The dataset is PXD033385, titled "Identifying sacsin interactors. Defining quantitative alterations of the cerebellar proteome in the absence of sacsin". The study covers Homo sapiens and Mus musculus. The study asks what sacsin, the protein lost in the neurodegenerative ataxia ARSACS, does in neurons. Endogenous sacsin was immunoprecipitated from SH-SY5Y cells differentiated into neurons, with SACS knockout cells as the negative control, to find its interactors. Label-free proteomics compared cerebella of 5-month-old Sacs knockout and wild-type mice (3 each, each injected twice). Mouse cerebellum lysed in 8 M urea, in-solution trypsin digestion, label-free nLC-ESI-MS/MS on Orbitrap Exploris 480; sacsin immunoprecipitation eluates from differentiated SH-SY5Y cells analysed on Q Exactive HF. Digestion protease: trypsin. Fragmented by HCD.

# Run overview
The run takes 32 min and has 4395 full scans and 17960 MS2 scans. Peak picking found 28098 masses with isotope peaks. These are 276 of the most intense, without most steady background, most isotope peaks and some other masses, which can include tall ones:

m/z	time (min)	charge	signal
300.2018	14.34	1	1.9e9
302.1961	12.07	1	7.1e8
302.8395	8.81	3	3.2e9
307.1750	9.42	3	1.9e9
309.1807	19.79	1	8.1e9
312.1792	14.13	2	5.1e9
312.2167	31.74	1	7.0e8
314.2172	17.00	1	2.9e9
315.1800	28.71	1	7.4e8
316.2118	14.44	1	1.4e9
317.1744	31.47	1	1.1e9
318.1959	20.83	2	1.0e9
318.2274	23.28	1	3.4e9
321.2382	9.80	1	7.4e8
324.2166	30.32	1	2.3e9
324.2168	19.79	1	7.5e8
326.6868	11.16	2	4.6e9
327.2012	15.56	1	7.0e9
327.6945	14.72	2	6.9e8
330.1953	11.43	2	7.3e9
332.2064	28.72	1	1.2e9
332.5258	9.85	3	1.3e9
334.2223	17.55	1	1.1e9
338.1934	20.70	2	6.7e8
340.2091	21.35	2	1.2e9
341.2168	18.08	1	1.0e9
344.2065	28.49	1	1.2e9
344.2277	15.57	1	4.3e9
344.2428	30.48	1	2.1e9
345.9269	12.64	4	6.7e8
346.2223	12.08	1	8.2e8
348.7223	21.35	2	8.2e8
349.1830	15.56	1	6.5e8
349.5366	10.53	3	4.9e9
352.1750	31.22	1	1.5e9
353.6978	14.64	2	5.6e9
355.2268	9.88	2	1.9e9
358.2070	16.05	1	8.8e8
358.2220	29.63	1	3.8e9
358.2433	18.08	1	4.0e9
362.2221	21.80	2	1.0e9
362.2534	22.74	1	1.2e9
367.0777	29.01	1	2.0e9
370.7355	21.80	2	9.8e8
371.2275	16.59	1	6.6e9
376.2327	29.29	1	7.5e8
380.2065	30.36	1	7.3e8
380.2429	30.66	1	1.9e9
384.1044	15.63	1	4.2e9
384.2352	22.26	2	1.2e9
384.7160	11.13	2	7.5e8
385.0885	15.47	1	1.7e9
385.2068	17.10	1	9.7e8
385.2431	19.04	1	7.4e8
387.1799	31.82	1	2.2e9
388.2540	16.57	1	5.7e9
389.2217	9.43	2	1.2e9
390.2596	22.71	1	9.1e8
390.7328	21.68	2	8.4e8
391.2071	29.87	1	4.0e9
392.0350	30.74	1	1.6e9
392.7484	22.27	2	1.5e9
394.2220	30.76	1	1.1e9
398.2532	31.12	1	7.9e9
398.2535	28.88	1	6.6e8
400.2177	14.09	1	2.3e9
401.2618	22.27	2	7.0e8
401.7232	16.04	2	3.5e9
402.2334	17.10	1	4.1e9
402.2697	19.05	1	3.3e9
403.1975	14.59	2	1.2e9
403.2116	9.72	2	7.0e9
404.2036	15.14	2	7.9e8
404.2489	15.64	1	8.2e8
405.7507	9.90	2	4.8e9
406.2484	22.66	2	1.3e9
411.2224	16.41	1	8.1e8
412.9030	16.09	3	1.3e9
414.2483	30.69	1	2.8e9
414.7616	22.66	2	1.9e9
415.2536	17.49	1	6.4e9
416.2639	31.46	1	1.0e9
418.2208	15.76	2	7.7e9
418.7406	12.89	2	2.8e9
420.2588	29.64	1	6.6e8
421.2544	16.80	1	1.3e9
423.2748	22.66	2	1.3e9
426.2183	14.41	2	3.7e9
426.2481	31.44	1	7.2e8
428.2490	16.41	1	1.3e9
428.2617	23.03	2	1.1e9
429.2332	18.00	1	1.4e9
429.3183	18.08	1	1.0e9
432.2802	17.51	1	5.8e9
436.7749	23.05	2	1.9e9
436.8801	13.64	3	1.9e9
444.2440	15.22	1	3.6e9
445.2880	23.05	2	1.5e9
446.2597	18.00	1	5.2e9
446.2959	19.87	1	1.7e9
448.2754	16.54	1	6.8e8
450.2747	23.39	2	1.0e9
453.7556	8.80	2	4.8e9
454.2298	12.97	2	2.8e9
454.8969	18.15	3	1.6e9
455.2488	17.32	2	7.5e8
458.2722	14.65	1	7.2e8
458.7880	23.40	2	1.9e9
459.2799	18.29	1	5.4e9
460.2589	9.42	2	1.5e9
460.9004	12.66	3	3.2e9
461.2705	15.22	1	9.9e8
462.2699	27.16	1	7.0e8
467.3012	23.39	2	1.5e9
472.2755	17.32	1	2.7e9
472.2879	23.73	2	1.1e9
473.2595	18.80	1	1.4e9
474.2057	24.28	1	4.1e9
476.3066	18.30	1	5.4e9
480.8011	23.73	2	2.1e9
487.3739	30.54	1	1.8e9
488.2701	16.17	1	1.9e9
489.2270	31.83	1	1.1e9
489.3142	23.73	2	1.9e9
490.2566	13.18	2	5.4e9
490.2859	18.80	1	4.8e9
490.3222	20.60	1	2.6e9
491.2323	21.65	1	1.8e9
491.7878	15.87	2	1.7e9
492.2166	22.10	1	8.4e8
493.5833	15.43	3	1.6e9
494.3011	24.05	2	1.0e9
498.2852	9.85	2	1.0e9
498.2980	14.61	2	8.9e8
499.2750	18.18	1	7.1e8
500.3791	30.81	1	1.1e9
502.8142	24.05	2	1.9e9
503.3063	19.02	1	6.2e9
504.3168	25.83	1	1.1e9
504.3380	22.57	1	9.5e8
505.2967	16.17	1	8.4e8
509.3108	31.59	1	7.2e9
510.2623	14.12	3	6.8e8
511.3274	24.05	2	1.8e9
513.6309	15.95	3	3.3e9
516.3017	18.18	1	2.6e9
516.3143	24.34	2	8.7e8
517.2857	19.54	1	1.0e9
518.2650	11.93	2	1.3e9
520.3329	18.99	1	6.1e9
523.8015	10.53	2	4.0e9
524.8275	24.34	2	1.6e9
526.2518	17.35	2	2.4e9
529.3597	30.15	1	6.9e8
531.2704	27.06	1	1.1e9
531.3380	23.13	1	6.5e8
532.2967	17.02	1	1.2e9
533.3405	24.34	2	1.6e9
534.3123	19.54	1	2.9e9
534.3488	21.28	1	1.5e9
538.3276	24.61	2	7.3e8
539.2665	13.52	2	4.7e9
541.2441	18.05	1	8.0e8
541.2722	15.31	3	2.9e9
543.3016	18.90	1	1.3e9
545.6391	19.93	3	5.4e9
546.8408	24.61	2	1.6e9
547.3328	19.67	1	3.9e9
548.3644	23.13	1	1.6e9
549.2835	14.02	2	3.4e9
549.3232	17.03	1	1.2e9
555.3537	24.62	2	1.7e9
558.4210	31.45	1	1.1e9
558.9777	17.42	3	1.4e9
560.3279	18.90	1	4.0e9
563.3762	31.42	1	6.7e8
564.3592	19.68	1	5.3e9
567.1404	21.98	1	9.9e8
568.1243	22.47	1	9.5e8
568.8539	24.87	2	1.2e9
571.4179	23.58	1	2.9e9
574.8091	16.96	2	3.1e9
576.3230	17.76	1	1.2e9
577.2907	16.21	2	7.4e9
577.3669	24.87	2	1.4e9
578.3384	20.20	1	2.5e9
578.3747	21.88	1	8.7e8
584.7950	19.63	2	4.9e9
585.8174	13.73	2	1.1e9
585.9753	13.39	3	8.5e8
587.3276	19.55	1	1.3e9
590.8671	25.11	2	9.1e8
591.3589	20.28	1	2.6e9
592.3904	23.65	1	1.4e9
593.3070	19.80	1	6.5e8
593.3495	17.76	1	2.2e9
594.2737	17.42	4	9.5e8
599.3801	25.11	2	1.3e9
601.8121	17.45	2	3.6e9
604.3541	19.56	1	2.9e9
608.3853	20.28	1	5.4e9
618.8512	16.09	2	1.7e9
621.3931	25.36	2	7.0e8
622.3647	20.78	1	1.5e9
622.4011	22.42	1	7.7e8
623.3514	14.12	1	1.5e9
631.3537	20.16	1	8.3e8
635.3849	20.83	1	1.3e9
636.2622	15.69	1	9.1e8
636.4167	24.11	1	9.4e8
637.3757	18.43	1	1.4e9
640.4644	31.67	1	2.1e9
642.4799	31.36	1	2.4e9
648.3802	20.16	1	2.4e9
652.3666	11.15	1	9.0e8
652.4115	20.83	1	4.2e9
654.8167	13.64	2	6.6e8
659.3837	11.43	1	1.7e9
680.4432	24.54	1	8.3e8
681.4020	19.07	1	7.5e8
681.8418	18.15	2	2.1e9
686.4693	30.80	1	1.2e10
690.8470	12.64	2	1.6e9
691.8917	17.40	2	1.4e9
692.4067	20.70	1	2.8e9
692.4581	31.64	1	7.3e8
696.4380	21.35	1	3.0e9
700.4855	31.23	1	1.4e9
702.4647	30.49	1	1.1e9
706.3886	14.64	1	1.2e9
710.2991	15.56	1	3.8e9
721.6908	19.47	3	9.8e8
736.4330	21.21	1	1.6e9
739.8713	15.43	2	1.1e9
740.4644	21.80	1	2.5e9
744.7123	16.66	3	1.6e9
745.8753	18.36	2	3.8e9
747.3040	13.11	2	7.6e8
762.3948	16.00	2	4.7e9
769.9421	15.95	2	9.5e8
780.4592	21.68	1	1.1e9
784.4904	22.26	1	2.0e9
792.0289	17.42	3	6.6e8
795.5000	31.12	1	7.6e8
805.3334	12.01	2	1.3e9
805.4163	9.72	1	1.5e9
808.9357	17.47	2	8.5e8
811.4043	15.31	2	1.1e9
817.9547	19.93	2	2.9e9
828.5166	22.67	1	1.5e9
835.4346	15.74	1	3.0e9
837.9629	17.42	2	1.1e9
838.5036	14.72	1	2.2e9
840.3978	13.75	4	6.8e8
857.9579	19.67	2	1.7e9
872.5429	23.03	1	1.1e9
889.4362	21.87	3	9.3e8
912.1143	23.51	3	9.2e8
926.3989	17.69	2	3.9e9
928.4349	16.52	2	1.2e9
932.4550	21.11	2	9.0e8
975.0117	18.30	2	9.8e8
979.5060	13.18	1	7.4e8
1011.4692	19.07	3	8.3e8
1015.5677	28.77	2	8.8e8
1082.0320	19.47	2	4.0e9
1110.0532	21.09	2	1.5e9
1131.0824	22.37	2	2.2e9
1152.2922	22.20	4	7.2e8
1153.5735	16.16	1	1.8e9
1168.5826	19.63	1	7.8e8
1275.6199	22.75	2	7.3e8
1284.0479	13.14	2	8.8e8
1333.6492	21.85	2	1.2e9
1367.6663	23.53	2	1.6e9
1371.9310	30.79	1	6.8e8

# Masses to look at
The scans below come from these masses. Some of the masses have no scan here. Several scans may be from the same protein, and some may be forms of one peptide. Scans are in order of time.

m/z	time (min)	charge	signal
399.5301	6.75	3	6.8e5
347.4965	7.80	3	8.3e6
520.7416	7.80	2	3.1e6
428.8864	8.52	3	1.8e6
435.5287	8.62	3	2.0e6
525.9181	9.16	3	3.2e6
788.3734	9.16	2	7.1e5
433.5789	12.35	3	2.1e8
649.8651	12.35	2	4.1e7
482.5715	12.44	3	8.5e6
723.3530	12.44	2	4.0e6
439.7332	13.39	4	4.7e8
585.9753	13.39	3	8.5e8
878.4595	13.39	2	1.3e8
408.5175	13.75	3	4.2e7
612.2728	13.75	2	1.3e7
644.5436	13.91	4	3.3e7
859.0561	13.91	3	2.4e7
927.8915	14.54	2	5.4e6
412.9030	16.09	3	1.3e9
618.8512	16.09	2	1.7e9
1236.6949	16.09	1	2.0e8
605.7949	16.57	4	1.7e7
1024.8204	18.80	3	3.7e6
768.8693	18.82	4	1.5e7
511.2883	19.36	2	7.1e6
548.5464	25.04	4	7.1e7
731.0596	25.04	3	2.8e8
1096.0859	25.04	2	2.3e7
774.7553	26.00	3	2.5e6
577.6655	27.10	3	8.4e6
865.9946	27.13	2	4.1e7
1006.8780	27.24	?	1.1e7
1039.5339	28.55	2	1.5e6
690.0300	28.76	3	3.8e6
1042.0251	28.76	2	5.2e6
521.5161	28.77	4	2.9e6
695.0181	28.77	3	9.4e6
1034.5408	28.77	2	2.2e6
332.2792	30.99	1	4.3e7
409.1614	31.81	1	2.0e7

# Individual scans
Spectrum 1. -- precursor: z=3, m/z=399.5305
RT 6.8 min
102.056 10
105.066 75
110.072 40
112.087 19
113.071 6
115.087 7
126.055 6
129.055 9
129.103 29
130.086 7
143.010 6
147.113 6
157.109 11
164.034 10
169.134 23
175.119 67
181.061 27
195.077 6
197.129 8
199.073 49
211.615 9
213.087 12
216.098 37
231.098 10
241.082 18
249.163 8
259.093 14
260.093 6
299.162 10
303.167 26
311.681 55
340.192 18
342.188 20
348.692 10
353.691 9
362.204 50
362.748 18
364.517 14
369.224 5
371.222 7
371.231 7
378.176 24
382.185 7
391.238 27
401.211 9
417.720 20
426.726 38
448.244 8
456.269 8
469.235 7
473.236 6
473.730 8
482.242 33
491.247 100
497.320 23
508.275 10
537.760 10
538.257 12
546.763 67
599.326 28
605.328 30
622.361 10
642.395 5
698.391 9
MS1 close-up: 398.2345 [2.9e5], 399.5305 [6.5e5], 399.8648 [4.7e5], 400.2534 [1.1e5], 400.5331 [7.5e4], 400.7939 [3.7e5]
Leading candidate: SQEETPGHRR (99%)
Protein: Neurosecretory protein VGF (VGF, O15240)
Ions assigned: y8^2 = 491.247 | y1 = 175.119 | y9-NH3^2 = 546.763 | y5^2 = 311.681 | y6^2 = 362.204 | b2-NH3 = 199.073 | imm H = 110.072 | y7^2 = 426.726 | b2 = 216.098 | y8-H2O^2 = 482.242 | y5-NH3 = 605.328 | y5-NH3^2 = 303.167 | y7-H2O^2 = 417.720 | imm R-NH3 = 112.087 | int. EE-H2O = 241.082 | int. EE = 259.093 | int. ET-H2O = 213.087 | y1-H2O = 157.109 | int. ET = 231.098 | imm E = 102.056 | y4-NH3 = 508.275 | y6-NH3^2 = 353.691 | int. PGHR = 448.244

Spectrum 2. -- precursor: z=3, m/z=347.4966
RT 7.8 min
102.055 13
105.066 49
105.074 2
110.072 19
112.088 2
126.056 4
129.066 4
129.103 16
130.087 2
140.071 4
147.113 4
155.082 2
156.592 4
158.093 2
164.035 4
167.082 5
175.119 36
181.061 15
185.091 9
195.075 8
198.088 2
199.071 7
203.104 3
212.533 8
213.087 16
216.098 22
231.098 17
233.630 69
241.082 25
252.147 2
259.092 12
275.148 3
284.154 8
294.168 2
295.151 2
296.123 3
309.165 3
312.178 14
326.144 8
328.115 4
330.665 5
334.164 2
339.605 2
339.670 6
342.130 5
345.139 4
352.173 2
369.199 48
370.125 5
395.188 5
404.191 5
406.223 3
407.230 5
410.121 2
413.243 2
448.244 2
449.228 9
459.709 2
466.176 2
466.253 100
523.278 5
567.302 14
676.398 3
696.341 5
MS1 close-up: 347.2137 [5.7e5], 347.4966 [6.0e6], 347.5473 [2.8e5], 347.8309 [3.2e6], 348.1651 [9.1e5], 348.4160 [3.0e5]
Compared with scan 1, this peptide measures about 156.10 Da lighter. Shared peaks include scan 1's b2 and y1. Moved by the same mass, divided by the ion's charge: that scan's y5^2 to 233.630 (y4^2 here), y6^2 to 284.154 (y5^2 here).
Leading candidate: SQEETPGHR (99%)
Protein: Neurosecretory protein VGF (VGF, O15240)
Ions assigned: y4 = 466.253 | y4^2 = 233.630 | y3 = 369.199 | y1 = 175.119 | int. EE-H2O = 241.082 | b2 = 216.098 | imm H = 110.072 | int. ET = 231.098 | int. ET-H2O = 213.087 | y5 = 567.302 | y2 = 312.178 | imm E = 102.055 | int. EE = 259.092 | y4-NH3 = 449.228 | y5^2 = 284.154 | b2-NH3 = 199.071 | y6-H2O^2 = 339.670 | y6 = 696.341 | y7-H2O^2 = 404.191 | y2^2 = 156.592 | b3-NH3 = 328.115 | b3 = 345.139 | y5-H2O^2 = 275.148 | int. ET-CO = 203.104 | y2-NH3 = 295.151 | imm R-NH3 = 112.088 | y1-NH3 = 158.093 | y3-NH3 = 352.173 | y2-H2O = 294.168 | int. PG = 155.082 | y4-H2O = 448.244 | b2-H2O = 198.088

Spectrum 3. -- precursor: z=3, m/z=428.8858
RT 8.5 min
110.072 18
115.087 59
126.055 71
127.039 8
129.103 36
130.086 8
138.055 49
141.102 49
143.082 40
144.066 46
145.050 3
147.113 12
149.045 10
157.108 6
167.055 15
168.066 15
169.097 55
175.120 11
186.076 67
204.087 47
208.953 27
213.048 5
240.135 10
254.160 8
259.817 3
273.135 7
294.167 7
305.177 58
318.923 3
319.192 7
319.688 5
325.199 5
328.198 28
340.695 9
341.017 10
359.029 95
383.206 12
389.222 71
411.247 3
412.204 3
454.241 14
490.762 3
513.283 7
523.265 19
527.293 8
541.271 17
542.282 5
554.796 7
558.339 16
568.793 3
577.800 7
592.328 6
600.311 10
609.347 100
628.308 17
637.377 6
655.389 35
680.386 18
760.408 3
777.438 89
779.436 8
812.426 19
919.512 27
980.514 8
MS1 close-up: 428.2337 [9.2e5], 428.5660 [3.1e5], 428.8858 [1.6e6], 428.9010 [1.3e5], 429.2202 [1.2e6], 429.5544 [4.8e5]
Leading candidate: AAPAPT(O-HexNAc1Hex1)HVR (90%)
Protein: Neurosecretory protein VGF (VGF, O15240)
Ions assigned: y5 = 609.347 | y7 = 777.438 | y7^2 = 389.222 | HexNAc-H2O = 186.076 | a2 = 115.087 | y5^2 = 305.177 | int. AP = 169.097 | int. AP-CO = 141.102 | HexNAc fragment = 138.055 | HexNAc = 204.087 | HexNAc fragment = 144.066 | b2 = 143.082 | Y0 = 919.512 | y6 = 680.386 | imm H = 110.072 | HexNAc-2H2O = 168.066 | y1 = 175.120 | b3 = 240.135 | y6^2 = 340.695 | y1-H2O = 157.108 | y3 = 411.247 | y7^3 = 259.817 | y7-NH3 = 760.408

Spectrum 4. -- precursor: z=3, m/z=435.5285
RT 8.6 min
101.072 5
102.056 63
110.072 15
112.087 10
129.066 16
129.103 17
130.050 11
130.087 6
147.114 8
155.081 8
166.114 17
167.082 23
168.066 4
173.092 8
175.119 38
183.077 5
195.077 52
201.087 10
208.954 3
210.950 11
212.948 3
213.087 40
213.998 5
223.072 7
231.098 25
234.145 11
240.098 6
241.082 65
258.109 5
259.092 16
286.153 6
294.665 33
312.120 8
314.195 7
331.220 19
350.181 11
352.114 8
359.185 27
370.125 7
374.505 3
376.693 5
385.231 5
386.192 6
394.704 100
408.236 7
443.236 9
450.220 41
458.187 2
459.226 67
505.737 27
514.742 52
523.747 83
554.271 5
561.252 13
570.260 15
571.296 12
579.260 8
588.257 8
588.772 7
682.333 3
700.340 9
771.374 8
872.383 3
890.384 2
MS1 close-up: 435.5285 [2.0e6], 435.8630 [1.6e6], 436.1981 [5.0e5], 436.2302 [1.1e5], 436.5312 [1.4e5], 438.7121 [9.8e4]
Leading candidate: EEEEAEQERR (99%)
Protein: Neurosecretory protein VGF (VGF, O15240)
Ions assigned: y6^2 = 394.704 | y8^2 = 523.747 | y7^2 = 459.226 | b2-H2O = 241.082 | a1 = 102.056 | y8-H2O^2 = 514.742 | y7-H2O^2 = 450.220 | y1 = 175.119 | y4^2 = 294.665 | y5^2 = 359.185 | a2 = 231.098 | y2 = 331.220 | y2^2 = 166.114 | b2 = 259.092 | y4-NH3 = 571.296 | y5-H2O^2 = 350.181 | int. EA = 201.087 | imm R-NH3 = 112.087 | y5-NH3 = 700.340 | y3-NH3 = 443.236 | y9-H2O^2 = 579.260 | int. EA-CO = 173.092 | y6-NH3 = 771.374 | y2-NH3 = 314.195 | b3-H2O = 370.125 | y4-NH3^2 = 286.153 | int. EQ-H2O = 240.098 | y6-NH3^2 = 386.192 | int. EA-H2O = 183.077 | int. EQ = 258.109 | imm Q = 101.072 | int. EAEQ = 458.187

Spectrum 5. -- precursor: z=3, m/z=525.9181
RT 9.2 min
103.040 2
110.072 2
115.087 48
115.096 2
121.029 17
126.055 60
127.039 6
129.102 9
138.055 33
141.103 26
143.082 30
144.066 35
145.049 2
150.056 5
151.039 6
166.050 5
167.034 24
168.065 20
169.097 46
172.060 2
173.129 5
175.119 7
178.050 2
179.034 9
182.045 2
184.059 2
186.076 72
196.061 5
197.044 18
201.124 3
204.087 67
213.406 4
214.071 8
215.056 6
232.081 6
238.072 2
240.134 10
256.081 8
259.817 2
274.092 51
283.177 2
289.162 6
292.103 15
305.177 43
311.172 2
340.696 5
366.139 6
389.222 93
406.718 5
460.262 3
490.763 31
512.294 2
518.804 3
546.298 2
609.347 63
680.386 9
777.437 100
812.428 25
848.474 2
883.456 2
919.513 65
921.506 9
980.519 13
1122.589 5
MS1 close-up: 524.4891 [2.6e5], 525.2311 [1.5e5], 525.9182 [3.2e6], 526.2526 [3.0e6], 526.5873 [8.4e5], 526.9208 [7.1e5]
Leading candidate: AAPAPT(O-HexNAc1Hex1NeuAc1)HVR (90%)
Protein: Neurosecretory protein VGF (VGF, O15240)
Ions assigned: y7 = 777.437 | y7^2 = 389.222 | HexNAc-H2O = 186.076 | HexNAc = 204.087 | Y0 = 919.513 | y5 = 609.347 | NeuAc-H2O = 274.092 | a2 = 115.087 | int. AP = 169.097 | y5^2 = 305.177 | HexNAc fragment = 144.066 | HexNAc fragment = 138.055 | b2 = 143.082 | int. AP-CO = 141.103 | HexNAc-2H2O = 168.065 | NeuAc = 292.103 | b3 = 240.134 | y6 = 680.386 | y1 = 175.119 | HexHexNAc = 366.139 | Y1 = 1122.589 | y6^2 = 340.696 | Y0^2 = 460.262 | imm H = 110.072 | y7^3 = 259.817 | y8 = 848.474 | y4 = 512.294 | a4 = 283.177 | b4 = 311.172

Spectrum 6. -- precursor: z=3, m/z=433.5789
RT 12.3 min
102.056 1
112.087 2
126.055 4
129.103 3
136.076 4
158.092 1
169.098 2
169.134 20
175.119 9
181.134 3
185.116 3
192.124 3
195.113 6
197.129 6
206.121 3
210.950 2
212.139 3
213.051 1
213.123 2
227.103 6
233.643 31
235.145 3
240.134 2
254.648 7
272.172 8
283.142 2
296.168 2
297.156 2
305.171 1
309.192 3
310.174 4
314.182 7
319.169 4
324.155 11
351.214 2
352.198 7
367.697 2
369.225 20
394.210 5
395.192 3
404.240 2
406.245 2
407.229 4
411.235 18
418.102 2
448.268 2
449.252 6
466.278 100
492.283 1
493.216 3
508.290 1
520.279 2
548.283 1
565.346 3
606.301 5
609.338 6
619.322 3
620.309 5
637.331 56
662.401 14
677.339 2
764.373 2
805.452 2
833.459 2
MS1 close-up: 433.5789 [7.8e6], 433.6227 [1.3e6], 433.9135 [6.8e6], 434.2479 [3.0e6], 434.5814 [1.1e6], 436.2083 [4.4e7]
Leading candidate: KNAPPEPVPPPR (99%)
Protein: Neurosecretory protein VGF (VGF, O15240)
Ions assigned: y4 = 466.278 | b6 = 637.331 | y4^2 = 233.643 | int. PV-CO = 169.134 | y3 = 369.225 | b4 = 411.235 | y6 = 662.401 | int. PPE = 324.155 | y1 = 175.119 | y2 = 272.172 | b5^2 = 254.648 | b3 = 314.182 | y3-NH3 = 352.198 | a6 = 609.338 | int. PE = 227.103 | y4-NH3 = 449.252 | int. PP = 195.113 | int. PV = 197.129 | b6-NH3 = 620.309 | b4-NH3 = 394.210 | b6^2 = 319.169 | y3^2 = 185.116 | b6-H2O = 619.322 | y5 = 565.346 | b4^2 = 206.121 | int. APPE = 395.192 | b3-H2O = 296.168 | int. AP = 169.098 | y4-H2O = 448.268 | b7^2 = 367.697 | int. NAP = 283.142 | b8 = 833.459 | y3-H2O = 351.214 | y10-NH3^2 = 520.279 | a8 = 805.452 | imm R-NH3 = 112.087 | b3-NH3 = 297.156 | imm E = 102.056 | b5 = 508.290 | y1-NH3 = 158.092

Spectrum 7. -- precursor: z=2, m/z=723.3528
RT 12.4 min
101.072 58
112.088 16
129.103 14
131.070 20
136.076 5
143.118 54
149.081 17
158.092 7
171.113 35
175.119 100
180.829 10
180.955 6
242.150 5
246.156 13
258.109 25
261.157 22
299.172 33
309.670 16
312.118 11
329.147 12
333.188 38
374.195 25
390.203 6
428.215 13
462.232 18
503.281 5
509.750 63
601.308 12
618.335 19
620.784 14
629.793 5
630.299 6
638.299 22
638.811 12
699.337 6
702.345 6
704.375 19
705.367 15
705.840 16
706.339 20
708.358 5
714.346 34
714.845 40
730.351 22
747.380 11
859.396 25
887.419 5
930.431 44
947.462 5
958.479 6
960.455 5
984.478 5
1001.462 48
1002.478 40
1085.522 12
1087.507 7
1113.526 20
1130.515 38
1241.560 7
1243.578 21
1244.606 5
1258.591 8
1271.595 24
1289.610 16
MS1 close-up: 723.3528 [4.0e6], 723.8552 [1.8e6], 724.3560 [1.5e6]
Leading candidate: GLQEAAEERESAR (99%)
Protein: Neurosecretory protein VGF (VGF, O15240)
Ions assigned: y1 = 175.119 | y9^2 = 509.750 | imm Q = 101.072 | a2 = 143.118 | y9-NH3 = 1001.462 | y8-NH3 = 930.431 | prec-NH3^2 = 714.845 | y10-NH3 = 1130.515 | y3 = 333.188 | b2 = 171.113 | prec-H2O^2 = 714.346 | b3 = 299.172 | y7-NH3 = 859.396 | int. QE = 258.109 | y6^2 = 374.195 | b12 = 1271.595 | y6-NH3 = 730.351 | y11^2 = 638.299 | b10 = 1113.526 | y5 = 618.335 | y4 = 462.232 | imm R-NH3 = 112.088 | b4 = 428.215 | y2 = 246.156 | a10 = 1085.522 | int. QEA = 329.147 | y5-NH3 = 601.308 | y6 = 747.380 | y11-NH3 = 1258.591 | y1-NH3 = 158.092 | b7 = 699.337 | y11-NH3^2+i = 630.299 | y11-NH3^2 = 629.793 | b9 = 984.478 | int. LQ = 242.150 | y8 = 947.462

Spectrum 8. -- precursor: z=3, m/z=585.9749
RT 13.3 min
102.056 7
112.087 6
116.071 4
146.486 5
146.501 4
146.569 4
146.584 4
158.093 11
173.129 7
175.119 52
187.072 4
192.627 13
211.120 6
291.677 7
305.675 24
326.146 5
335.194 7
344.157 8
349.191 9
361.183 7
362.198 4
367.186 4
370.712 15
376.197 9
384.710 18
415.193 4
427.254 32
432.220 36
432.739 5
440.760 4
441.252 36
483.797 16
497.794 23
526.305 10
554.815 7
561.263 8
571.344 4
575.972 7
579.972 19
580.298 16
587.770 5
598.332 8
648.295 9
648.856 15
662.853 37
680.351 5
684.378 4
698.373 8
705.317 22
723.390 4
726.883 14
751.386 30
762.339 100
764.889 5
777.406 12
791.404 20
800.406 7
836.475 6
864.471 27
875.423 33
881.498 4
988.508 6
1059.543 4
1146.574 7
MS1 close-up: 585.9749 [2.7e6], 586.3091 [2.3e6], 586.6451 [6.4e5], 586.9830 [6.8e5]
Leading candidate: ARRPESALLGGSEAGER (99%)
Protein: Neurosecretory protein VGF (VGF, O15240)
Ions assigned: y8 = 762.339 | y1 = 175.119 | b13^2 = 662.853 | y4 = 432.220 | b8^2 = 441.252 | y9 = 875.423 | b7-NH3 = 751.386 | b8-NH3 = 864.471 | b5^2 = 305.675 | b9^2 = 497.794 | y7 = 705.317 | b16^2 = 791.404 | prec-H2O^3 = 579.972 | b7^2 = 384.710 | prec-NH3^3 = 580.298 | b15^2 = 726.883 | b3^2 = 192.627 | y1-NH3 = 158.093 | b10^2 = 526.305 | b6^2 = 349.191 | b7-NH3^2 = 376.197 | y6 = 648.295 | b14^2 = 698.373 | b12^2 = 598.332 | y3-NH3 = 344.157 | y5 = 561.263 | y3 = 361.183 | imm E = 102.056 | b11^2 = 554.815 | y12 = 1146.574 | y10 = 988.508 | b2-NH3 = 211.120 | imm R-NH3 = 112.087 | y15^2 = 764.889 | b6-NH3 = 680.351 | b8-NH3^2 = 432.739 | b8 = 881.498 | int. GE = 187.072 | y4-NH3 = 415.193 | y11 = 1059.543

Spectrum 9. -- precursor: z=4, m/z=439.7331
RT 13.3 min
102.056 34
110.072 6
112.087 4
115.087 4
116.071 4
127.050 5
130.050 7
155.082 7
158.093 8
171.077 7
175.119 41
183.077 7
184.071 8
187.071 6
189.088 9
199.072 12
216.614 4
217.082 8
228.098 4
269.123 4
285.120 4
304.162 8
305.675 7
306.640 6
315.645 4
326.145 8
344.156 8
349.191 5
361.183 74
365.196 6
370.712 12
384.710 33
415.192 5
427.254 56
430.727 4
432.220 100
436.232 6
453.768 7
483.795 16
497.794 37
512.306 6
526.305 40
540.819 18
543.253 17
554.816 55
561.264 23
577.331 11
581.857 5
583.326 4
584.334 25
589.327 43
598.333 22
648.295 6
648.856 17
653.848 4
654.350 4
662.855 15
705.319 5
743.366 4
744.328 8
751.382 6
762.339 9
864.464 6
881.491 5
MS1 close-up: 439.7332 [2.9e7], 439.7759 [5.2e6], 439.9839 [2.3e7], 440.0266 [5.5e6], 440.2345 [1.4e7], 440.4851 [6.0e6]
The same neutral mass as scan 8, in a different charge state and at about the same time. Shared peaks include that scan's b13^2, y1, y3, y4, y5, y6, y7 and y8.
Leading candidate: ARRPESALLGGSEAGER (99%)
Protein: Neurosecretory protein VGF (VGF, O15240)
Ions assigned: y4 = 432.220 | y3 = 361.183 | b11^2 = 554.816 | b12-H2O^2 = 589.327 | y1 = 175.119 | b10^2 = 526.305 | b9^2 = 497.794 | imm E = 102.056 | b7^2 = 384.710 | y5 = 561.264 | b12^2 = 598.333 | y5-H2O = 543.253 | b13^2 = 662.855 | int. ES-H2O = 199.072 | int. ES-CO = 189.088 | y8 = 762.339 | y3-NH3 = 344.156 | y8-H2O = 744.328 | y2 = 304.162 | y1-NH3 = 158.093 | int. ES = 217.082 | b5^2 = 305.675 | b8-NH3 = 864.464 | int. GE = 187.071 | b7-NH3 = 751.382 | y6 = 648.295 | b6^2 = 349.191 | y4-NH3 = 415.192 | b8 = 881.491 | y7 = 705.319 | b13-H2O^2+i = 654.350 | y6-H2O^2 = 315.645 | imm R-NH3 = 112.087 | y4^2 = 216.614 | b13-H2O^2 = 653.848

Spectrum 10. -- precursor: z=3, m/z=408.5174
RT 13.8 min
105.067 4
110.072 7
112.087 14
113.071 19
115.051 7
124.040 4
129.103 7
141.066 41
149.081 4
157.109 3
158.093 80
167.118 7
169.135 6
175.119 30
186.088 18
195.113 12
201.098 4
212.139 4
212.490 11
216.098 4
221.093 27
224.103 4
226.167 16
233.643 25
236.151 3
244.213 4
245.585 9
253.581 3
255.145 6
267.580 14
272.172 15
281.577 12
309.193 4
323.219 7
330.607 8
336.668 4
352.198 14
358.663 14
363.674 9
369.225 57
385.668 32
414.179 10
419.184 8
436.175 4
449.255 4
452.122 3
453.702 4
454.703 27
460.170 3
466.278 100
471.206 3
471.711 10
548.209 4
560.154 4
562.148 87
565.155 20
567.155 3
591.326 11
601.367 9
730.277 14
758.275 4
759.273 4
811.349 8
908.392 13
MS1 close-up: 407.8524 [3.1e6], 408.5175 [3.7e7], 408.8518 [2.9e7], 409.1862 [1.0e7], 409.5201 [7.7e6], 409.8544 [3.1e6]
Against scan 6, the neutral mass is about 75.18 Da lighter. The peaks in common include that scan's y1, y2, y3, y4 and y4^2. Moved by the same mass: that scan's b6 to 562.148 (b5 here), b8 to 758.275 (b7 here).
Leading candidate: NAPPEPVPPPR + an iron(III) ion in place of three protons (+52.911 Da) (site open) (90%)
Protein: Neurosecretory protein VGF (VGF, O15240)
Ions assigned: y4 = 466.278 | b5 = 562.148 | a2 = 158.093 | y3 = 369.225 | y1 = 175.119 | y4^2 = 233.643 | b2 = 186.088 | y2 = 272.172 | y3-NH3 = 352.198 | imm R-NH3 = 112.087 | a7 = 730.277 | int. PP = 195.113 | int. PP-CO = 167.118 | a3 = 255.145 | y4-NH3 = 449.255 | b7 = 758.275 | y1-H2O = 157.109 | y8^2 = 471.206

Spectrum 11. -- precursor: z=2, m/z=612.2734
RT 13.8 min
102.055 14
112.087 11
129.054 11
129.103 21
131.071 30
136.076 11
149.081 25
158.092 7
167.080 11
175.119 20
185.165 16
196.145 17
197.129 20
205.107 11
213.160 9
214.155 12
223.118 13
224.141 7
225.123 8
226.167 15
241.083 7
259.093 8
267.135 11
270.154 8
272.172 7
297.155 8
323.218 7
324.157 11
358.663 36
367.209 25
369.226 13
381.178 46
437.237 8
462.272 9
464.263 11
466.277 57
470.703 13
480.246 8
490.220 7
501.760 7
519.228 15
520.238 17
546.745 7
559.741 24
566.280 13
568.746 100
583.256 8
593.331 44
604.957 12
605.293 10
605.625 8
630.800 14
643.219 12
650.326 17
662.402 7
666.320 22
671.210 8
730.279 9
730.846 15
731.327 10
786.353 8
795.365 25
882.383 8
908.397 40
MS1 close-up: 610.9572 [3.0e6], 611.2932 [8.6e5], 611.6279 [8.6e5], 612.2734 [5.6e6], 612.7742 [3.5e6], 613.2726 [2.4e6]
Leading candidate: NAPPEPVPPPR with an iron(III) ion in place of three protons (+52.911 Da) (unlocalised) (40%)
Protein: Neurosecretory protein VGF (VGF, O15240), if the peptide is right
Ions assigned: y4 = 466.277 | y1 = 175.119 | y3 = 369.226 | imm R-NH3 = 112.087 | y6 = 662.402 | a2 = 158.092 | y2 = 272.172

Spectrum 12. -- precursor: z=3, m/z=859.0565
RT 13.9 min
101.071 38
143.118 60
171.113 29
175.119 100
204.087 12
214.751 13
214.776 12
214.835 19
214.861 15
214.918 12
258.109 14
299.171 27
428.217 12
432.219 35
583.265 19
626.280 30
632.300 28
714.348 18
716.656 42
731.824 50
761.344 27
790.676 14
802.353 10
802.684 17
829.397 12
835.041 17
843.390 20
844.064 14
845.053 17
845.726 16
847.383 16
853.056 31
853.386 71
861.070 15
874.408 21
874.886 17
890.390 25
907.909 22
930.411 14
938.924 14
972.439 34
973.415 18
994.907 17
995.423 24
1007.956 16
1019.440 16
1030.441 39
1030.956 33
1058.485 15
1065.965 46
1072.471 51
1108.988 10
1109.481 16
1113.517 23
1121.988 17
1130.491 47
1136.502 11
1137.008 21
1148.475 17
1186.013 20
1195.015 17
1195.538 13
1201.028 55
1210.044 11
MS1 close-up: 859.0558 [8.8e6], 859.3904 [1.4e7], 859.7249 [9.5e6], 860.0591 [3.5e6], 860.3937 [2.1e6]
Compared with scan 7, the neutral mass is about 1129.46 Da heavier. Shared peaks include that scan's b2, b3, b4, b10 and y1. Shifted by that mass, divided by the ion's charge: that scan's y6^2 to 938.924 (y15^2 here).
Leading candidate: GLQEAAEERESAREEEEAEQER (99%)
Protein: Neurosecretory protein VGF (VGF, O15240)
Ions assigned: y1 = 175.119 | prec-NH3^3 = 853.386 | a2 = 143.118 | b21^2 = 1201.028 | b19^2 = 1072.471 | y12^2 = 731.824 | y19-NH3^2 = 1130.491 | y18-NH3^2 = 1065.965 | y17-NH3^2 = 1030.441 | imm Q = 101.071 | y3 = 432.219 | b17^2 = 972.439 | prec-H2O^3 = 853.056 | b2 = 171.113 | y5 = 632.300 | y6 = 761.344 | b3 = 299.171 | y7 = 890.390 | b10 = 1113.517 | b16^2 = 907.909 | y14^2 = 874.408 | b20^2+i = 1137.008 | b15^2 = 843.390 | b13^2 = 714.348 | y9 = 1148.475 | y20^3+i = 802.684 | y8 = 1019.440 | b18^2 = 1007.956 | y15-NH3^2 = 930.411 | y15^2 = 938.924 | int. QE = 258.109 | b4 = 428.217 | b20^2 = 1136.502 | y20^3 = 802.353

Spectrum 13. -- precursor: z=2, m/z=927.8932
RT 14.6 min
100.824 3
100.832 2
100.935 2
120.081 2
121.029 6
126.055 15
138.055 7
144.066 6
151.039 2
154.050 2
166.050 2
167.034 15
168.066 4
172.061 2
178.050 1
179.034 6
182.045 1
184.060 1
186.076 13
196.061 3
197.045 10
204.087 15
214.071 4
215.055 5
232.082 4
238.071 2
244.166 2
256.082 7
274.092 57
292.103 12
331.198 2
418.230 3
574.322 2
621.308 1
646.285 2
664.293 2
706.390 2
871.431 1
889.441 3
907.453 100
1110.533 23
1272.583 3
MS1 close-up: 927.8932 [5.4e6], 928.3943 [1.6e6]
Leading candidate: FGEGVSSPK plus O-linked sugar of composition HexNAc1Hex1NeuAc2 (+947.323 Da), site not determined (90%)
Protein: Neurosecretory protein VGF (VGF, O15240)
Ions assigned: Y0 = 907.453 | NeuAc-H2O = 274.092 | Y1 = 1110.533 | HexNAc = 204.087 | HexNAc-H2O = 186.076 | NeuAc = 292.103 | HexNAc fragment = 138.055 | HexNAc fragment = 144.066 | HexNAc-2H2O = 168.066 | y4 = 418.230 | y3 = 331.198 | b7-H2O = 646.285 | y6 = 574.322 | b7 = 664.293 | y2 = 244.166 | imm F = 120.081

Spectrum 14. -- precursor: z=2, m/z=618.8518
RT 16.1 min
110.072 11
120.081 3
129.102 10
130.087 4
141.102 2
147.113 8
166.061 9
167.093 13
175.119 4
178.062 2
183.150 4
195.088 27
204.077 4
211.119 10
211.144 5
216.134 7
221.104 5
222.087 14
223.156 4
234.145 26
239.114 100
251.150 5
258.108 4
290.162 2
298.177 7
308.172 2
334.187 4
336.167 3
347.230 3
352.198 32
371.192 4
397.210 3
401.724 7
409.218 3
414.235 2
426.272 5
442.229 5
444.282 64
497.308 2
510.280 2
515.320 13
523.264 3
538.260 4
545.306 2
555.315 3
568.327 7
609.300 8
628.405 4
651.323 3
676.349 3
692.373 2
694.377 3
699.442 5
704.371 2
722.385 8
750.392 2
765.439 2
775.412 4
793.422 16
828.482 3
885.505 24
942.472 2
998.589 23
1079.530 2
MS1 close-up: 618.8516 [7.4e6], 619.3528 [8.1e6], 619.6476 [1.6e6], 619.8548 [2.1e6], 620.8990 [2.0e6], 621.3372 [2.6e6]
Leading candidate: THLGEALAPLSK (99%)
Protein: Neurosecretory protein VGF (VGF, O15240)
Ions assigned: b2 = 239.114 | y4 = 444.282 | b3 = 352.198 | y2 = 234.145 | y9 = 885.505 | y10 = 998.589 | b8 = 793.422 | y5 = 515.320 | imm H = 110.072 | a2 = 211.119 | y1-H2O = 129.102 | y1 = 147.113 | b6 = 609.300 | b7 = 722.385 | y11^2 = 568.327 | int. PLS = 298.177 | y2-H2O = 216.134 | y7 = 699.442 | int. HL = 251.150 | b2-H2O = 221.104 | int. PL = 211.144 | y4-H2O = 426.272 | y1-NH3 = 130.087 | int. PL-CO = 183.150 | b5 = 538.260 | b3-H2O = 334.187 | int. LGEA = 371.192 | int. GEA = 258.108 | b8-H2O = 775.412 | int. HL-CO = 223.156 | y6 = 628.405 | y3 = 347.230 | y8 = 828.482 | b4 = 409.218 | b7-H2O = 704.371 | int. HLG = 308.172 | y5-H2O = 497.308

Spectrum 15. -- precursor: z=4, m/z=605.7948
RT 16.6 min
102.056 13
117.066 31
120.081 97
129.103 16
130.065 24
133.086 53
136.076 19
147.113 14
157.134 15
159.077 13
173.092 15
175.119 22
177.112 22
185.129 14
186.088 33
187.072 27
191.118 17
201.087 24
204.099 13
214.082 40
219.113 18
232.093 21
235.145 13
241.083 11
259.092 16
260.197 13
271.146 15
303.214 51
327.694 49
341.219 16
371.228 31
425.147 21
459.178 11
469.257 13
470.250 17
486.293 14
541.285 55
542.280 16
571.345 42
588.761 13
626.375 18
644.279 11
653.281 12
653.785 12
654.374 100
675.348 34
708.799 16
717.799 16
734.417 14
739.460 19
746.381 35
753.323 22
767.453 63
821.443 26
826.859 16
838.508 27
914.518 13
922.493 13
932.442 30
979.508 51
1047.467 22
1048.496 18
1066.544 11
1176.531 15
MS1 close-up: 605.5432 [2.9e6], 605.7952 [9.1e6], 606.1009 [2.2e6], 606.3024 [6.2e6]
Leading candidate: ARQNALLFAEEEDGEAGAEDKR isolated at M+1 (99%)
Protein: Neurosecretory protein VGF (VGF, O15240)
Ions assigned: b6 = 654.374 | imm F = 120.081 | b7 = 767.453 | b5 = 541.285 | y2 = 303.214 | b6^2 = 327.694 | y7 = 746.381 | y6 = 675.348 | int. NA = 186.088 | y9 = 932.442 | int. GE = 187.072 | int. AE = 201.087 | y14^2 = 753.323 | y1 = 175.119 | y10 = 1047.467 | a7 = 739.460 | int. FA = 219.113 | a6 = 626.375 | int. FA-CO = 191.118 | b4 = 470.250 | y15^2 = 826.859 | int. EE = 259.092 | y13^2 = 717.799 | y13-H2O^2 = 708.799 | b5^2 = 271.146 | y11 = 1176.531 | int. AL-CO = 157.134 | int. AE-CO = 173.092 | int. AL = 185.129 | y11^2 = 588.761 | imm E = 102.056 | int. GE-CO = 159.077 | b8 = 914.518 | y12^2+i = 653.785 | y12^2 = 653.281 | y12-H2O^2 = 644.279 | int. EE-H2O = 241.083

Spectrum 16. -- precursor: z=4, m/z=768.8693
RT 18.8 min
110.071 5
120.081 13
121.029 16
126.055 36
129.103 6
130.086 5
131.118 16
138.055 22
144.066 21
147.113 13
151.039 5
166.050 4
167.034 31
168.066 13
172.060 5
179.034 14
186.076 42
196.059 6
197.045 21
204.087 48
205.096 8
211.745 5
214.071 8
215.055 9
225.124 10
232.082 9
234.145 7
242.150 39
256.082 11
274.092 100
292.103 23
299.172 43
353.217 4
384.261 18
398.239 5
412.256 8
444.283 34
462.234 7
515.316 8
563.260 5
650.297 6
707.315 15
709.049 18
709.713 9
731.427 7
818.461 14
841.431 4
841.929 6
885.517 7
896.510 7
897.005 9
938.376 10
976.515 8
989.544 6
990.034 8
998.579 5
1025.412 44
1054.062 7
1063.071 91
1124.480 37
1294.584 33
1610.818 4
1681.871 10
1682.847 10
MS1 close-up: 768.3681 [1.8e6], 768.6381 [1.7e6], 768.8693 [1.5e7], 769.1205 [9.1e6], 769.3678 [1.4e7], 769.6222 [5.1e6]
Leading candidate: FGEGVSSPKTHLGEALAPLSK, carrying O-linked sugar of composition HexNAc1Hex1NeuAc2 (+947.323 Da) at an undetermined site (90%)
Protein: Neurosecretory protein VGF (VGF, O15240)
Ions assigned: NeuAc-H2O = 274.092 | Y0^2 = 1063.071 | HexNAc = 204.087 | HexNAc-H2O = 186.076 | y4 = 444.283 | NeuAc = 292.103 | HexNAc fragment = 138.055 | HexNAc fragment = 144.066 | Y0^3 = 709.049 | y16^2 = 818.461 | imm F = 120.081 | HexNAc-2H2O = 168.066 | y1 = 147.113 | b17 = 1681.871 | y18^2+i = 897.005 | b20^2 = 990.034 | b2 = 205.096 | y5 = 515.316 | y2 = 234.145 | y14^2 = 731.427 | y18^2 = 896.510 | y9 = 885.517 | b17^2+i = 841.929 | y1-H2O = 129.103 | y20^2 = 989.544 | imm H = 110.071 | y10 = 998.579 | y1-NH3 = 130.086 | b17^2 = 841.431 | int. ALAP = 353.217 | b16 = 1610.818

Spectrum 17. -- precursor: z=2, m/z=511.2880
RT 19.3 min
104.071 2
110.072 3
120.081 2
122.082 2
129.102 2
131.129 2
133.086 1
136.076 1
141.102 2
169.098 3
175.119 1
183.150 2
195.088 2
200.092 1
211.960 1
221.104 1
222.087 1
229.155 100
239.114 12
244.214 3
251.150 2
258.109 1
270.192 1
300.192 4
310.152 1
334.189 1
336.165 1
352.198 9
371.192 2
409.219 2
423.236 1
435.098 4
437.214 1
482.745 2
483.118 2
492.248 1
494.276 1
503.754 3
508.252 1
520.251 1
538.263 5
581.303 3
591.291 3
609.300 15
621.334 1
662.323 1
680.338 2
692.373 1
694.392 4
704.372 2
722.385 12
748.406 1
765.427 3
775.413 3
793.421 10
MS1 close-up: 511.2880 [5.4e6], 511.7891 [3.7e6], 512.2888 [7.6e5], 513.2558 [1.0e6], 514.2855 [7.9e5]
Compared with scan 14, the neutral mass is about 215.13 Da lighter. The peaks in common include that scan's b2, b3, b4, b5, b6, b7 and b8. Moved by the same mass: that scan's y4 to 229.155 (y2 here), y5 to 300.192 (y3 here).
Leading candidate: THLGEALAPL (99%)
Protein: Neurosecretory protein VGF (VGF, O15240)
Ions assigned: y2 = 229.155 | b6 = 609.300 | b7 = 722.385 | b2 = 239.114 | b8 = 793.421 | b3 = 352.198 | b5 = 538.263 | y3 = 300.192 | a7 = 694.392 | a8 = 765.427 | b6-H2O = 591.291 | int. AP = 169.098 | b8-H2O = 775.413 | imm H = 110.072 | a6 = 581.303 | b7-H2O = 704.372 | int. AP-CO = 141.102 | b4 = 409.219 | int. HL = 251.150 | int. LGEA = 371.192 | b5-H2O = 520.251 | int. GEA = 258.109 | b3-H2O = 334.189 | int. HLGE = 437.214 | b2-H2O = 221.104

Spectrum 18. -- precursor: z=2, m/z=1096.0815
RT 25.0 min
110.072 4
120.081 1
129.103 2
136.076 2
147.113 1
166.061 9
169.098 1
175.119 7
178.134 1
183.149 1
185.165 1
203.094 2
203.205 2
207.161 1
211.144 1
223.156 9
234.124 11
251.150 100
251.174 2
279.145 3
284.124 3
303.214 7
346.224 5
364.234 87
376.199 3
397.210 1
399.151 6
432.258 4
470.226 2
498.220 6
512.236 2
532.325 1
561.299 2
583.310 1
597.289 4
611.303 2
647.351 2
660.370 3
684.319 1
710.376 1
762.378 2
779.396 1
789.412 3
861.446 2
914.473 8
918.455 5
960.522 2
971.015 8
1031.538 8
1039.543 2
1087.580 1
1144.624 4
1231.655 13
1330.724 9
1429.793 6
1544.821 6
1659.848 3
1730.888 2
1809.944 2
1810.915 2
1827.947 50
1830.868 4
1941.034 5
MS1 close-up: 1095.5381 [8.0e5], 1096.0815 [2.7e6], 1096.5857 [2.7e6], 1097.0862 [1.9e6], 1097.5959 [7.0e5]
Leading candidate: LHLPADDVVSIIEEVEEKR (99%)
Protein: Neurosecretory protein VGF (VGF, O15240)
Ions assigned: b2 = 251.150 | b3 = 364.234 | y16 = 1827.947 | y10 = 1231.655 | a2 = 223.156 | y11 = 1330.724 | y8 = 1031.538 | y16^2 = 914.473 | y17^2 = 971.015 | y1 = 175.119 | y2 = 303.214 | y12 = 1429.793 | int. PADDV = 498.220 | int. PADD = 399.151 | y13 = 1544.821 | y17 = 1941.034 | b3-H2O = 346.224 | y7 = 918.455 | imm H = 110.072 | int. PADDVV = 597.289 | y9 = 1144.624 | y3 = 432.258 | y6 = 789.412 | y5 = 660.370 | y14 = 1659.848 | int. PAD = 284.124 | y15 = 1730.888 | b8 = 861.446 | y16-NH3 = 1810.915 | y4 = 561.299 | b6 = 647.351 | y18^2 = 1039.543 | b9 = 960.522 | b7 = 762.378 | int. LP = 211.144 | int. LP-CO = 183.149 | int. PA = 169.098 | int. LPAD = 397.210 | b5 = 532.325 | prec-NH3^2 = 1087.580

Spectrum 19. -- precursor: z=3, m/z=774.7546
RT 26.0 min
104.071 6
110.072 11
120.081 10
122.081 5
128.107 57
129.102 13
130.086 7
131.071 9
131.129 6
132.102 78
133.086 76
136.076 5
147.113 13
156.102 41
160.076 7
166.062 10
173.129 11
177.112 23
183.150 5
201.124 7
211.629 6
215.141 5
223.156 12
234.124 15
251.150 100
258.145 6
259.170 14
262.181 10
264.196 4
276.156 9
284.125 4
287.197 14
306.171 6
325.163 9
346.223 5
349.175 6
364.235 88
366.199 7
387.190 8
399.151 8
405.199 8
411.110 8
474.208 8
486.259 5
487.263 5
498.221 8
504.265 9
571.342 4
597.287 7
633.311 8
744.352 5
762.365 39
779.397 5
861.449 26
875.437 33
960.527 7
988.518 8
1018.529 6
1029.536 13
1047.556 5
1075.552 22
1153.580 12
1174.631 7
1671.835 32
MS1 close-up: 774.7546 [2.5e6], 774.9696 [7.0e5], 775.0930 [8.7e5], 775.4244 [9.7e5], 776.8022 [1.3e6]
Leading candidate: LHLPADDVVSIIEEVEEKRK isolated at M+3 (90%)
Protein: Neurosecretory protein VGF (VGF, O15240)
Ions assigned: b2 = 251.150 | b3 = 364.235 | b8 = 861.449 | y1-H2O = 129.102 | y1 = 147.113 | b10-H2O = 1029.536 | a2 = 223.156 | imm H = 110.072 | int. EEK = 387.190 | int. PADDV = 498.221 | int. PADD = 399.151 | int. PADDVV = 597.287 | y1-NH3 = 130.086 | b10 = 1047.556 | int. VEEK = 486.259 | b3-H2O = 346.223 | int. PAD = 284.125

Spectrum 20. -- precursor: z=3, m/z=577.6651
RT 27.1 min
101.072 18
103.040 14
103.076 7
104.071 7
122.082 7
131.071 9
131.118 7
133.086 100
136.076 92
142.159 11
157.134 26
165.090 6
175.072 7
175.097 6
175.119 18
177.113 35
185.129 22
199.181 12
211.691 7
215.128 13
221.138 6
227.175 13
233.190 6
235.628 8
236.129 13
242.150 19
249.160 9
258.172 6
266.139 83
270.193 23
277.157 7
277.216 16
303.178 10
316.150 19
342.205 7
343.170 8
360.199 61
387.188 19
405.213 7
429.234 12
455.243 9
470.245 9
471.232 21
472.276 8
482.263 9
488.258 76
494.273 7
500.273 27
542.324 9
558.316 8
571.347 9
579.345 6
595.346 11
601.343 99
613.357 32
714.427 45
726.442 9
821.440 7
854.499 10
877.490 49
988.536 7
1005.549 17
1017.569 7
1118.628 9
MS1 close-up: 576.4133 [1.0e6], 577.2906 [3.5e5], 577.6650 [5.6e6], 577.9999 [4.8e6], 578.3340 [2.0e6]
Leading candidate: LASDLLLQYLLQGGAR (99%)
Protein: Neurosecretory protein VGF (VGF, O15240)
Ions assigned: y6 = 601.343 | imm Y = 136.076 | y5 = 488.258 | y4 = 360.199 | y8 = 877.490 | y7 = 714.427 | b6 = 613.357 | b5 = 500.273 | a2 = 157.134 | b2 = 185.129 | y5-NH3 = 471.232 | int. LQ = 242.150 | b4 = 387.188 | int. SDL = 316.150 | y1 = 175.119 | imm Q = 101.072 | y9 = 1005.549 | int. LL = 227.175 | int. SDLL = 429.234 | int. LL-CO = 199.181 | b6-H2O = 595.346 | b8 = 854.499 | y3 = 303.178 | int. YL-CO = 249.160 | b5-H2O = 482.263 | y10 = 1118.628 | b7 = 726.442 | y4-NH3 = 343.170 | a5 = 472.276 | int. YL = 277.157 | b9 = 1017.569 | int. LQY = 405.213 | int. DLL = 342.205

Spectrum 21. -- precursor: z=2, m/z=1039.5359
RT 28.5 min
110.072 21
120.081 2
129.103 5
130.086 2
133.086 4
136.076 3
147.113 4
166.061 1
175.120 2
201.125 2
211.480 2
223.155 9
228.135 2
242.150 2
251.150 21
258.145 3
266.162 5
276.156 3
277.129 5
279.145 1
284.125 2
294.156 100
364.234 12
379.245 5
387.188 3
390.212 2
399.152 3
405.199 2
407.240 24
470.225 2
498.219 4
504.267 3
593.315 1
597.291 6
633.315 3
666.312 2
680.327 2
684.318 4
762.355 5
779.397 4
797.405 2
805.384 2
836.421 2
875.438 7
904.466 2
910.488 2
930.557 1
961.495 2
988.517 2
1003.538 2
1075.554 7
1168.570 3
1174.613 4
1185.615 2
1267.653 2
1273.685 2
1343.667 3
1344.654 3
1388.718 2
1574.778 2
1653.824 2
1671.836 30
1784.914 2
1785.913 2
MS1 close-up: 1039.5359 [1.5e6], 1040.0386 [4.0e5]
Leading candidate: (carb)-LHLPADDVVSIIEEVEEK (85%)
Protein: Neurosecretory protein VGF (VGF, O15240)
Ions assigned: b2 = 294.156 | y15 = 1671.836 | b3 = 407.240 | int. HL = 251.150 | imm H = 110.072 | int. HL-CO = 223.155 | y9 = 1075.554 | y7 = 875.438 | int. PADDVV = 597.291 | y6 = 762.355 | a3 = 379.245 | a2 = 266.162 | a1 = 129.103 | int. PADDV = 498.219 | y1 = 147.113 | y10 = 1174.613 | y4 = 504.267 | int. PADD = 399.152 | y2 = 276.156 | y3-H2O = 387.188 | y2-H2O = 258.145 | y5 = 633.315 | y16+i = 1785.913 | y3 = 405.199 | y1-NH3 = 130.086 | y11 = 1273.685 | y8 = 988.517 | y16 = 1784.914 | int. SI = 201.125 | y15^2 = 836.421 | y17^2 = 961.495 | y12 = 1388.718 | b7 = 805.384 | b11-H2O = 1185.615 | int. PAD = 284.125 | y15-H2O = 1653.824 | b11-H2O^2 = 593.315

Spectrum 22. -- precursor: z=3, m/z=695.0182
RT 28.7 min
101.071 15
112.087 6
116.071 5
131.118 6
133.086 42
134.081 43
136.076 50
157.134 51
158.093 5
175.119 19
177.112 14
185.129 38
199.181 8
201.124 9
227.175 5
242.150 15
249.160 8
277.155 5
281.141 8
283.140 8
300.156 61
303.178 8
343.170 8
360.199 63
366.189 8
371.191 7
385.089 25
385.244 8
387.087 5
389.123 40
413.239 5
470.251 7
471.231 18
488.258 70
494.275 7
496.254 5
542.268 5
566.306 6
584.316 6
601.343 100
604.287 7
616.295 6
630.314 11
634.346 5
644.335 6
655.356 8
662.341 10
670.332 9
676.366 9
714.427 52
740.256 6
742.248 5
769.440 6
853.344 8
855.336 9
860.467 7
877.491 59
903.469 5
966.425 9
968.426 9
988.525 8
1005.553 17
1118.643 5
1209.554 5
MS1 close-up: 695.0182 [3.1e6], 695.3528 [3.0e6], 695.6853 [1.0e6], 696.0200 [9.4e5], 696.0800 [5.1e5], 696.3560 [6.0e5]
Relative to scan 20, this peptide measures about 352.06 Da heavier. Shared peaks include scan 20's y3, y4, y5, y6, y7, y8, y9 and y10.
Leading candidate: LADLASDLLLQYLLQGGAR, carrying an iron(III) ion in place of three protons (+52.911 Da) at an undetermined site (90%)
Protein: Neurosecretory protein VGF (VGF, O15240)
Ions assigned: y6 = 601.343 | y5 = 488.258 | y4 = 360.199 | b3 = 300.156 | y8 = 877.491 | y7 = 714.427 | a2 = 157.134 | imm Y = 136.076 | b2 = 185.129 | y1 = 175.119 | y5-NH3 = 471.231 | y9 = 1005.553 | imm Q = 101.071 | int. LQ = 242.150 | y4-NH3 = 343.170 | y3 = 303.178 | a4 = 385.244 | y9-NH3 = 988.525 | int. LL-CO = 199.181 | int. YL-CO = 249.160 | y8-NH3 = 860.467 | int. ADLA = 371.191 | imm R-NH3 = 112.087 | y6-NH3 = 584.316 | int. LL = 227.175 | y1-NH3 = 158.093 | b4 = 413.239 | y10 = 1118.643 | int. YL = 277.155

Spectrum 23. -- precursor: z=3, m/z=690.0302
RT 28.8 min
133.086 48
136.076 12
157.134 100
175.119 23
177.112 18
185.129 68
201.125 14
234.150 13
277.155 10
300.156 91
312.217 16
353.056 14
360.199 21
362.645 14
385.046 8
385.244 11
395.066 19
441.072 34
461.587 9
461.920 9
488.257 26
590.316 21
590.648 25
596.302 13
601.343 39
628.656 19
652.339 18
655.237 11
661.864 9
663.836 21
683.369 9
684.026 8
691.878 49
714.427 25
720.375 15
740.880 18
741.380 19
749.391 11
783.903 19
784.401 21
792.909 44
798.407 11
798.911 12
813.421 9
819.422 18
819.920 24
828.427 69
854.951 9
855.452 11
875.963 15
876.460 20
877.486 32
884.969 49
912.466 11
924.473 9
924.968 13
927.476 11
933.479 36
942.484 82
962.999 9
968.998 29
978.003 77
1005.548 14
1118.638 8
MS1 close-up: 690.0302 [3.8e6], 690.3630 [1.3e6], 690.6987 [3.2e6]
Compared with scan 22, the neutral mass is about 14.96 Da lighter. The peaks in common include that scan's y1, y4, y5, y6, y7, y8, y9 and y10.
Leading candidate: LADLASDLLLQYLLQGGAR with a calcium ion in place of two protons (+37.947 Da) (unlocalised) (90%)
Protein: Neurosecretory protein VGF (VGF, O15240)
Ions assigned: a2 = 157.134 | b3 = 300.156 | y17^2 = 942.484 | y18^2 = 978.003 | y15^2 = 828.427 | b2 = 185.129 | y16^2 = 884.969 | y14^2 = 792.909 | y6 = 601.343 | y17-H2O^2 = 933.479 | y8 = 877.486 | y18-H2O^2 = 968.998 | y5 = 488.257 | y16^3+i = 590.648 | y7 = 714.427 | y15-NH3^2 = 819.920 | y1 = 175.119 | y14-NH3^2 = 784.401 | y4 = 360.199 | y16^3 = 590.316 | y16-NH3^2 = 876.460 | y14-H2O^2 = 783.903 | y13-NH3^2+i = 741.380 | y17^3 = 628.656 | y15-H2O^2 = 819.422 | y18^3 = 652.339 | y13-NH3^2 = 740.880 | y16-H2O^2 = 875.963 | y9 = 1005.548 | imm Y = 136.076 | y13^2 = 749.391 | int. YL = 277.155 | prec-H2O^3 = 684.026 | y10 = 1118.638

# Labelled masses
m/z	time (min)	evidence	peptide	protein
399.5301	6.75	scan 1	SQEETPGHRR	VGF
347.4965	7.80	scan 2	SQEETPGHR	VGF
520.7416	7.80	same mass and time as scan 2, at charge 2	SQEETPGHR	VGF
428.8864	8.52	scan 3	AAPAPT(O-HexNAc1Hex1)HVR	VGF
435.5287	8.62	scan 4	EEEEAEQERR	VGF
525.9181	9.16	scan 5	AAPAPT(O-HexNAc1Hex1NeuAc1)HVR	VGF
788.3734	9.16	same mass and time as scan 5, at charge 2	AAPAPT(O-HexNAc1Hex1NeuAc1)HVR	VGF
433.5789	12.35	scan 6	KNAPPEPVPPPR	VGF
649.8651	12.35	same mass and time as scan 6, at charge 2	KNAPPEPVPPPR	VGF
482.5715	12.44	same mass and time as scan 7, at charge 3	GLQEAAEERESAR	VGF
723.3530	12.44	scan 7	GLQEAAEERESAR	VGF
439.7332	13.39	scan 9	ARRPESALLGGSEAGER	VGF
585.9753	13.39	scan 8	ARRPESALLGGSEAGER	VGF
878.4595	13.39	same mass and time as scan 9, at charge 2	ARRPESALLGGSEAGER	VGF
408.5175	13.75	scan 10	NAPPEPVPPPR, carrying an iron(III) ion in place of three protons (+52.911 Da) at an undetermined site	VGF
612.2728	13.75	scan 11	NAPPEPVPPPR with an iron(III) ion in place of three protons (+52.911 Da); the site is not settled (only a guess)	VGF, if the peptide is right
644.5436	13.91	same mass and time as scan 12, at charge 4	GLQEAAEERESAREEEEAEQER	VGF
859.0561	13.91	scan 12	GLQEAAEERESAREEEEAEQER	VGF
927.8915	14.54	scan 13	FGEGVSSPK, carrying O-linked sugar of composition HexNAc1Hex1NeuAc2 (+947.323 Da) at an undetermined site	VGF
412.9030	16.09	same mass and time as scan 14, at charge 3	THLGEALAPLSK	VGF
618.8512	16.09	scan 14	THLGEALAPLSK	VGF
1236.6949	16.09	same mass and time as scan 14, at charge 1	THLGEALAPLSK	VGF
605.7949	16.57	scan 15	ARQNALLFAEEEDGEAGAEDKR isolated at M+1	VGF
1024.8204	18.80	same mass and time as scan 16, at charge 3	FGEGVSSPKTHLGEALAPLSK, carrying O-linked sugar of composition HexNAc1Hex1NeuAc2 (+947.323 Da) at an undetermined site	VGF
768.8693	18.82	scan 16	FGEGVSSPKTHLGEALAPLSK and O-linked sugar of composition HexNAc1Hex1NeuAc2 (+947.323 Da), position not fixed by the fragments	VGF
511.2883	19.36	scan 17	THLGEALAPL	VGF
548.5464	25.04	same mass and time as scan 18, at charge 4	LHLPADDVVSIIEEVEEKR	VGF
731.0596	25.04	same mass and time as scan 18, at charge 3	LHLPADDVVSIIEEVEEKR	VGF
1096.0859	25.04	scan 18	LHLPADDVVSIIEEVEEKR	VGF
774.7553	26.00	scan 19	LHLPADDVVSIIEEVEEKRK isolated at M+3	VGF
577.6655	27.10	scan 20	LASDLLLQYLLQGGAR	VGF
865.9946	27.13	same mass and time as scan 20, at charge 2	LASDLLLQYLLQGGAR	VGF
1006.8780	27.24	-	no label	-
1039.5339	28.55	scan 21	(carb)-LHLPADDVVSIIEEVEEK	VGF
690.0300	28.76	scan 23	LADLASDLLLQYLLQGGAR plus a calcium ion in place of two protons (+37.947 Da), site not determined	VGF
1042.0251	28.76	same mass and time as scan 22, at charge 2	LADLASDLLLQYLLQGGAR plus an iron(III) ion in place of three protons (+52.911 Da), site not determined	VGF
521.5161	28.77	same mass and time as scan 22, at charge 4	LADLASDLLLQYLLQGGAR with an iron(III) ion in place of three protons (+52.911 Da); the site is not settled	VGF
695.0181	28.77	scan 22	LADLASDLLLQYLLQGGAR, carrying an iron(III) ion in place of three protons (+52.911 Da) at an undetermined site	VGF
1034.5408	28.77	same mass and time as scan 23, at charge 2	LADLASDLLLQYLLQGGAR with a calcium ion in place of two protons (+37.947 Da) (unlocalised)	VGF
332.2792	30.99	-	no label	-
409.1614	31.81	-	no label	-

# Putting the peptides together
- Scans 1, 2, 3, 4, 5, 6, 7, 8, 9, 10, 12, 13, 14, 15, 16, 17, 18, 19, 20, 21, 22 and 23: 19 peptides of Neurosecretory protein VGF (VGF, O15240). These scans cover residues 247-267, 279-295, 324-342, 350-372, 398-429, 462-481 and 484-504 of its 615 residues. Scan 11 may belong here too.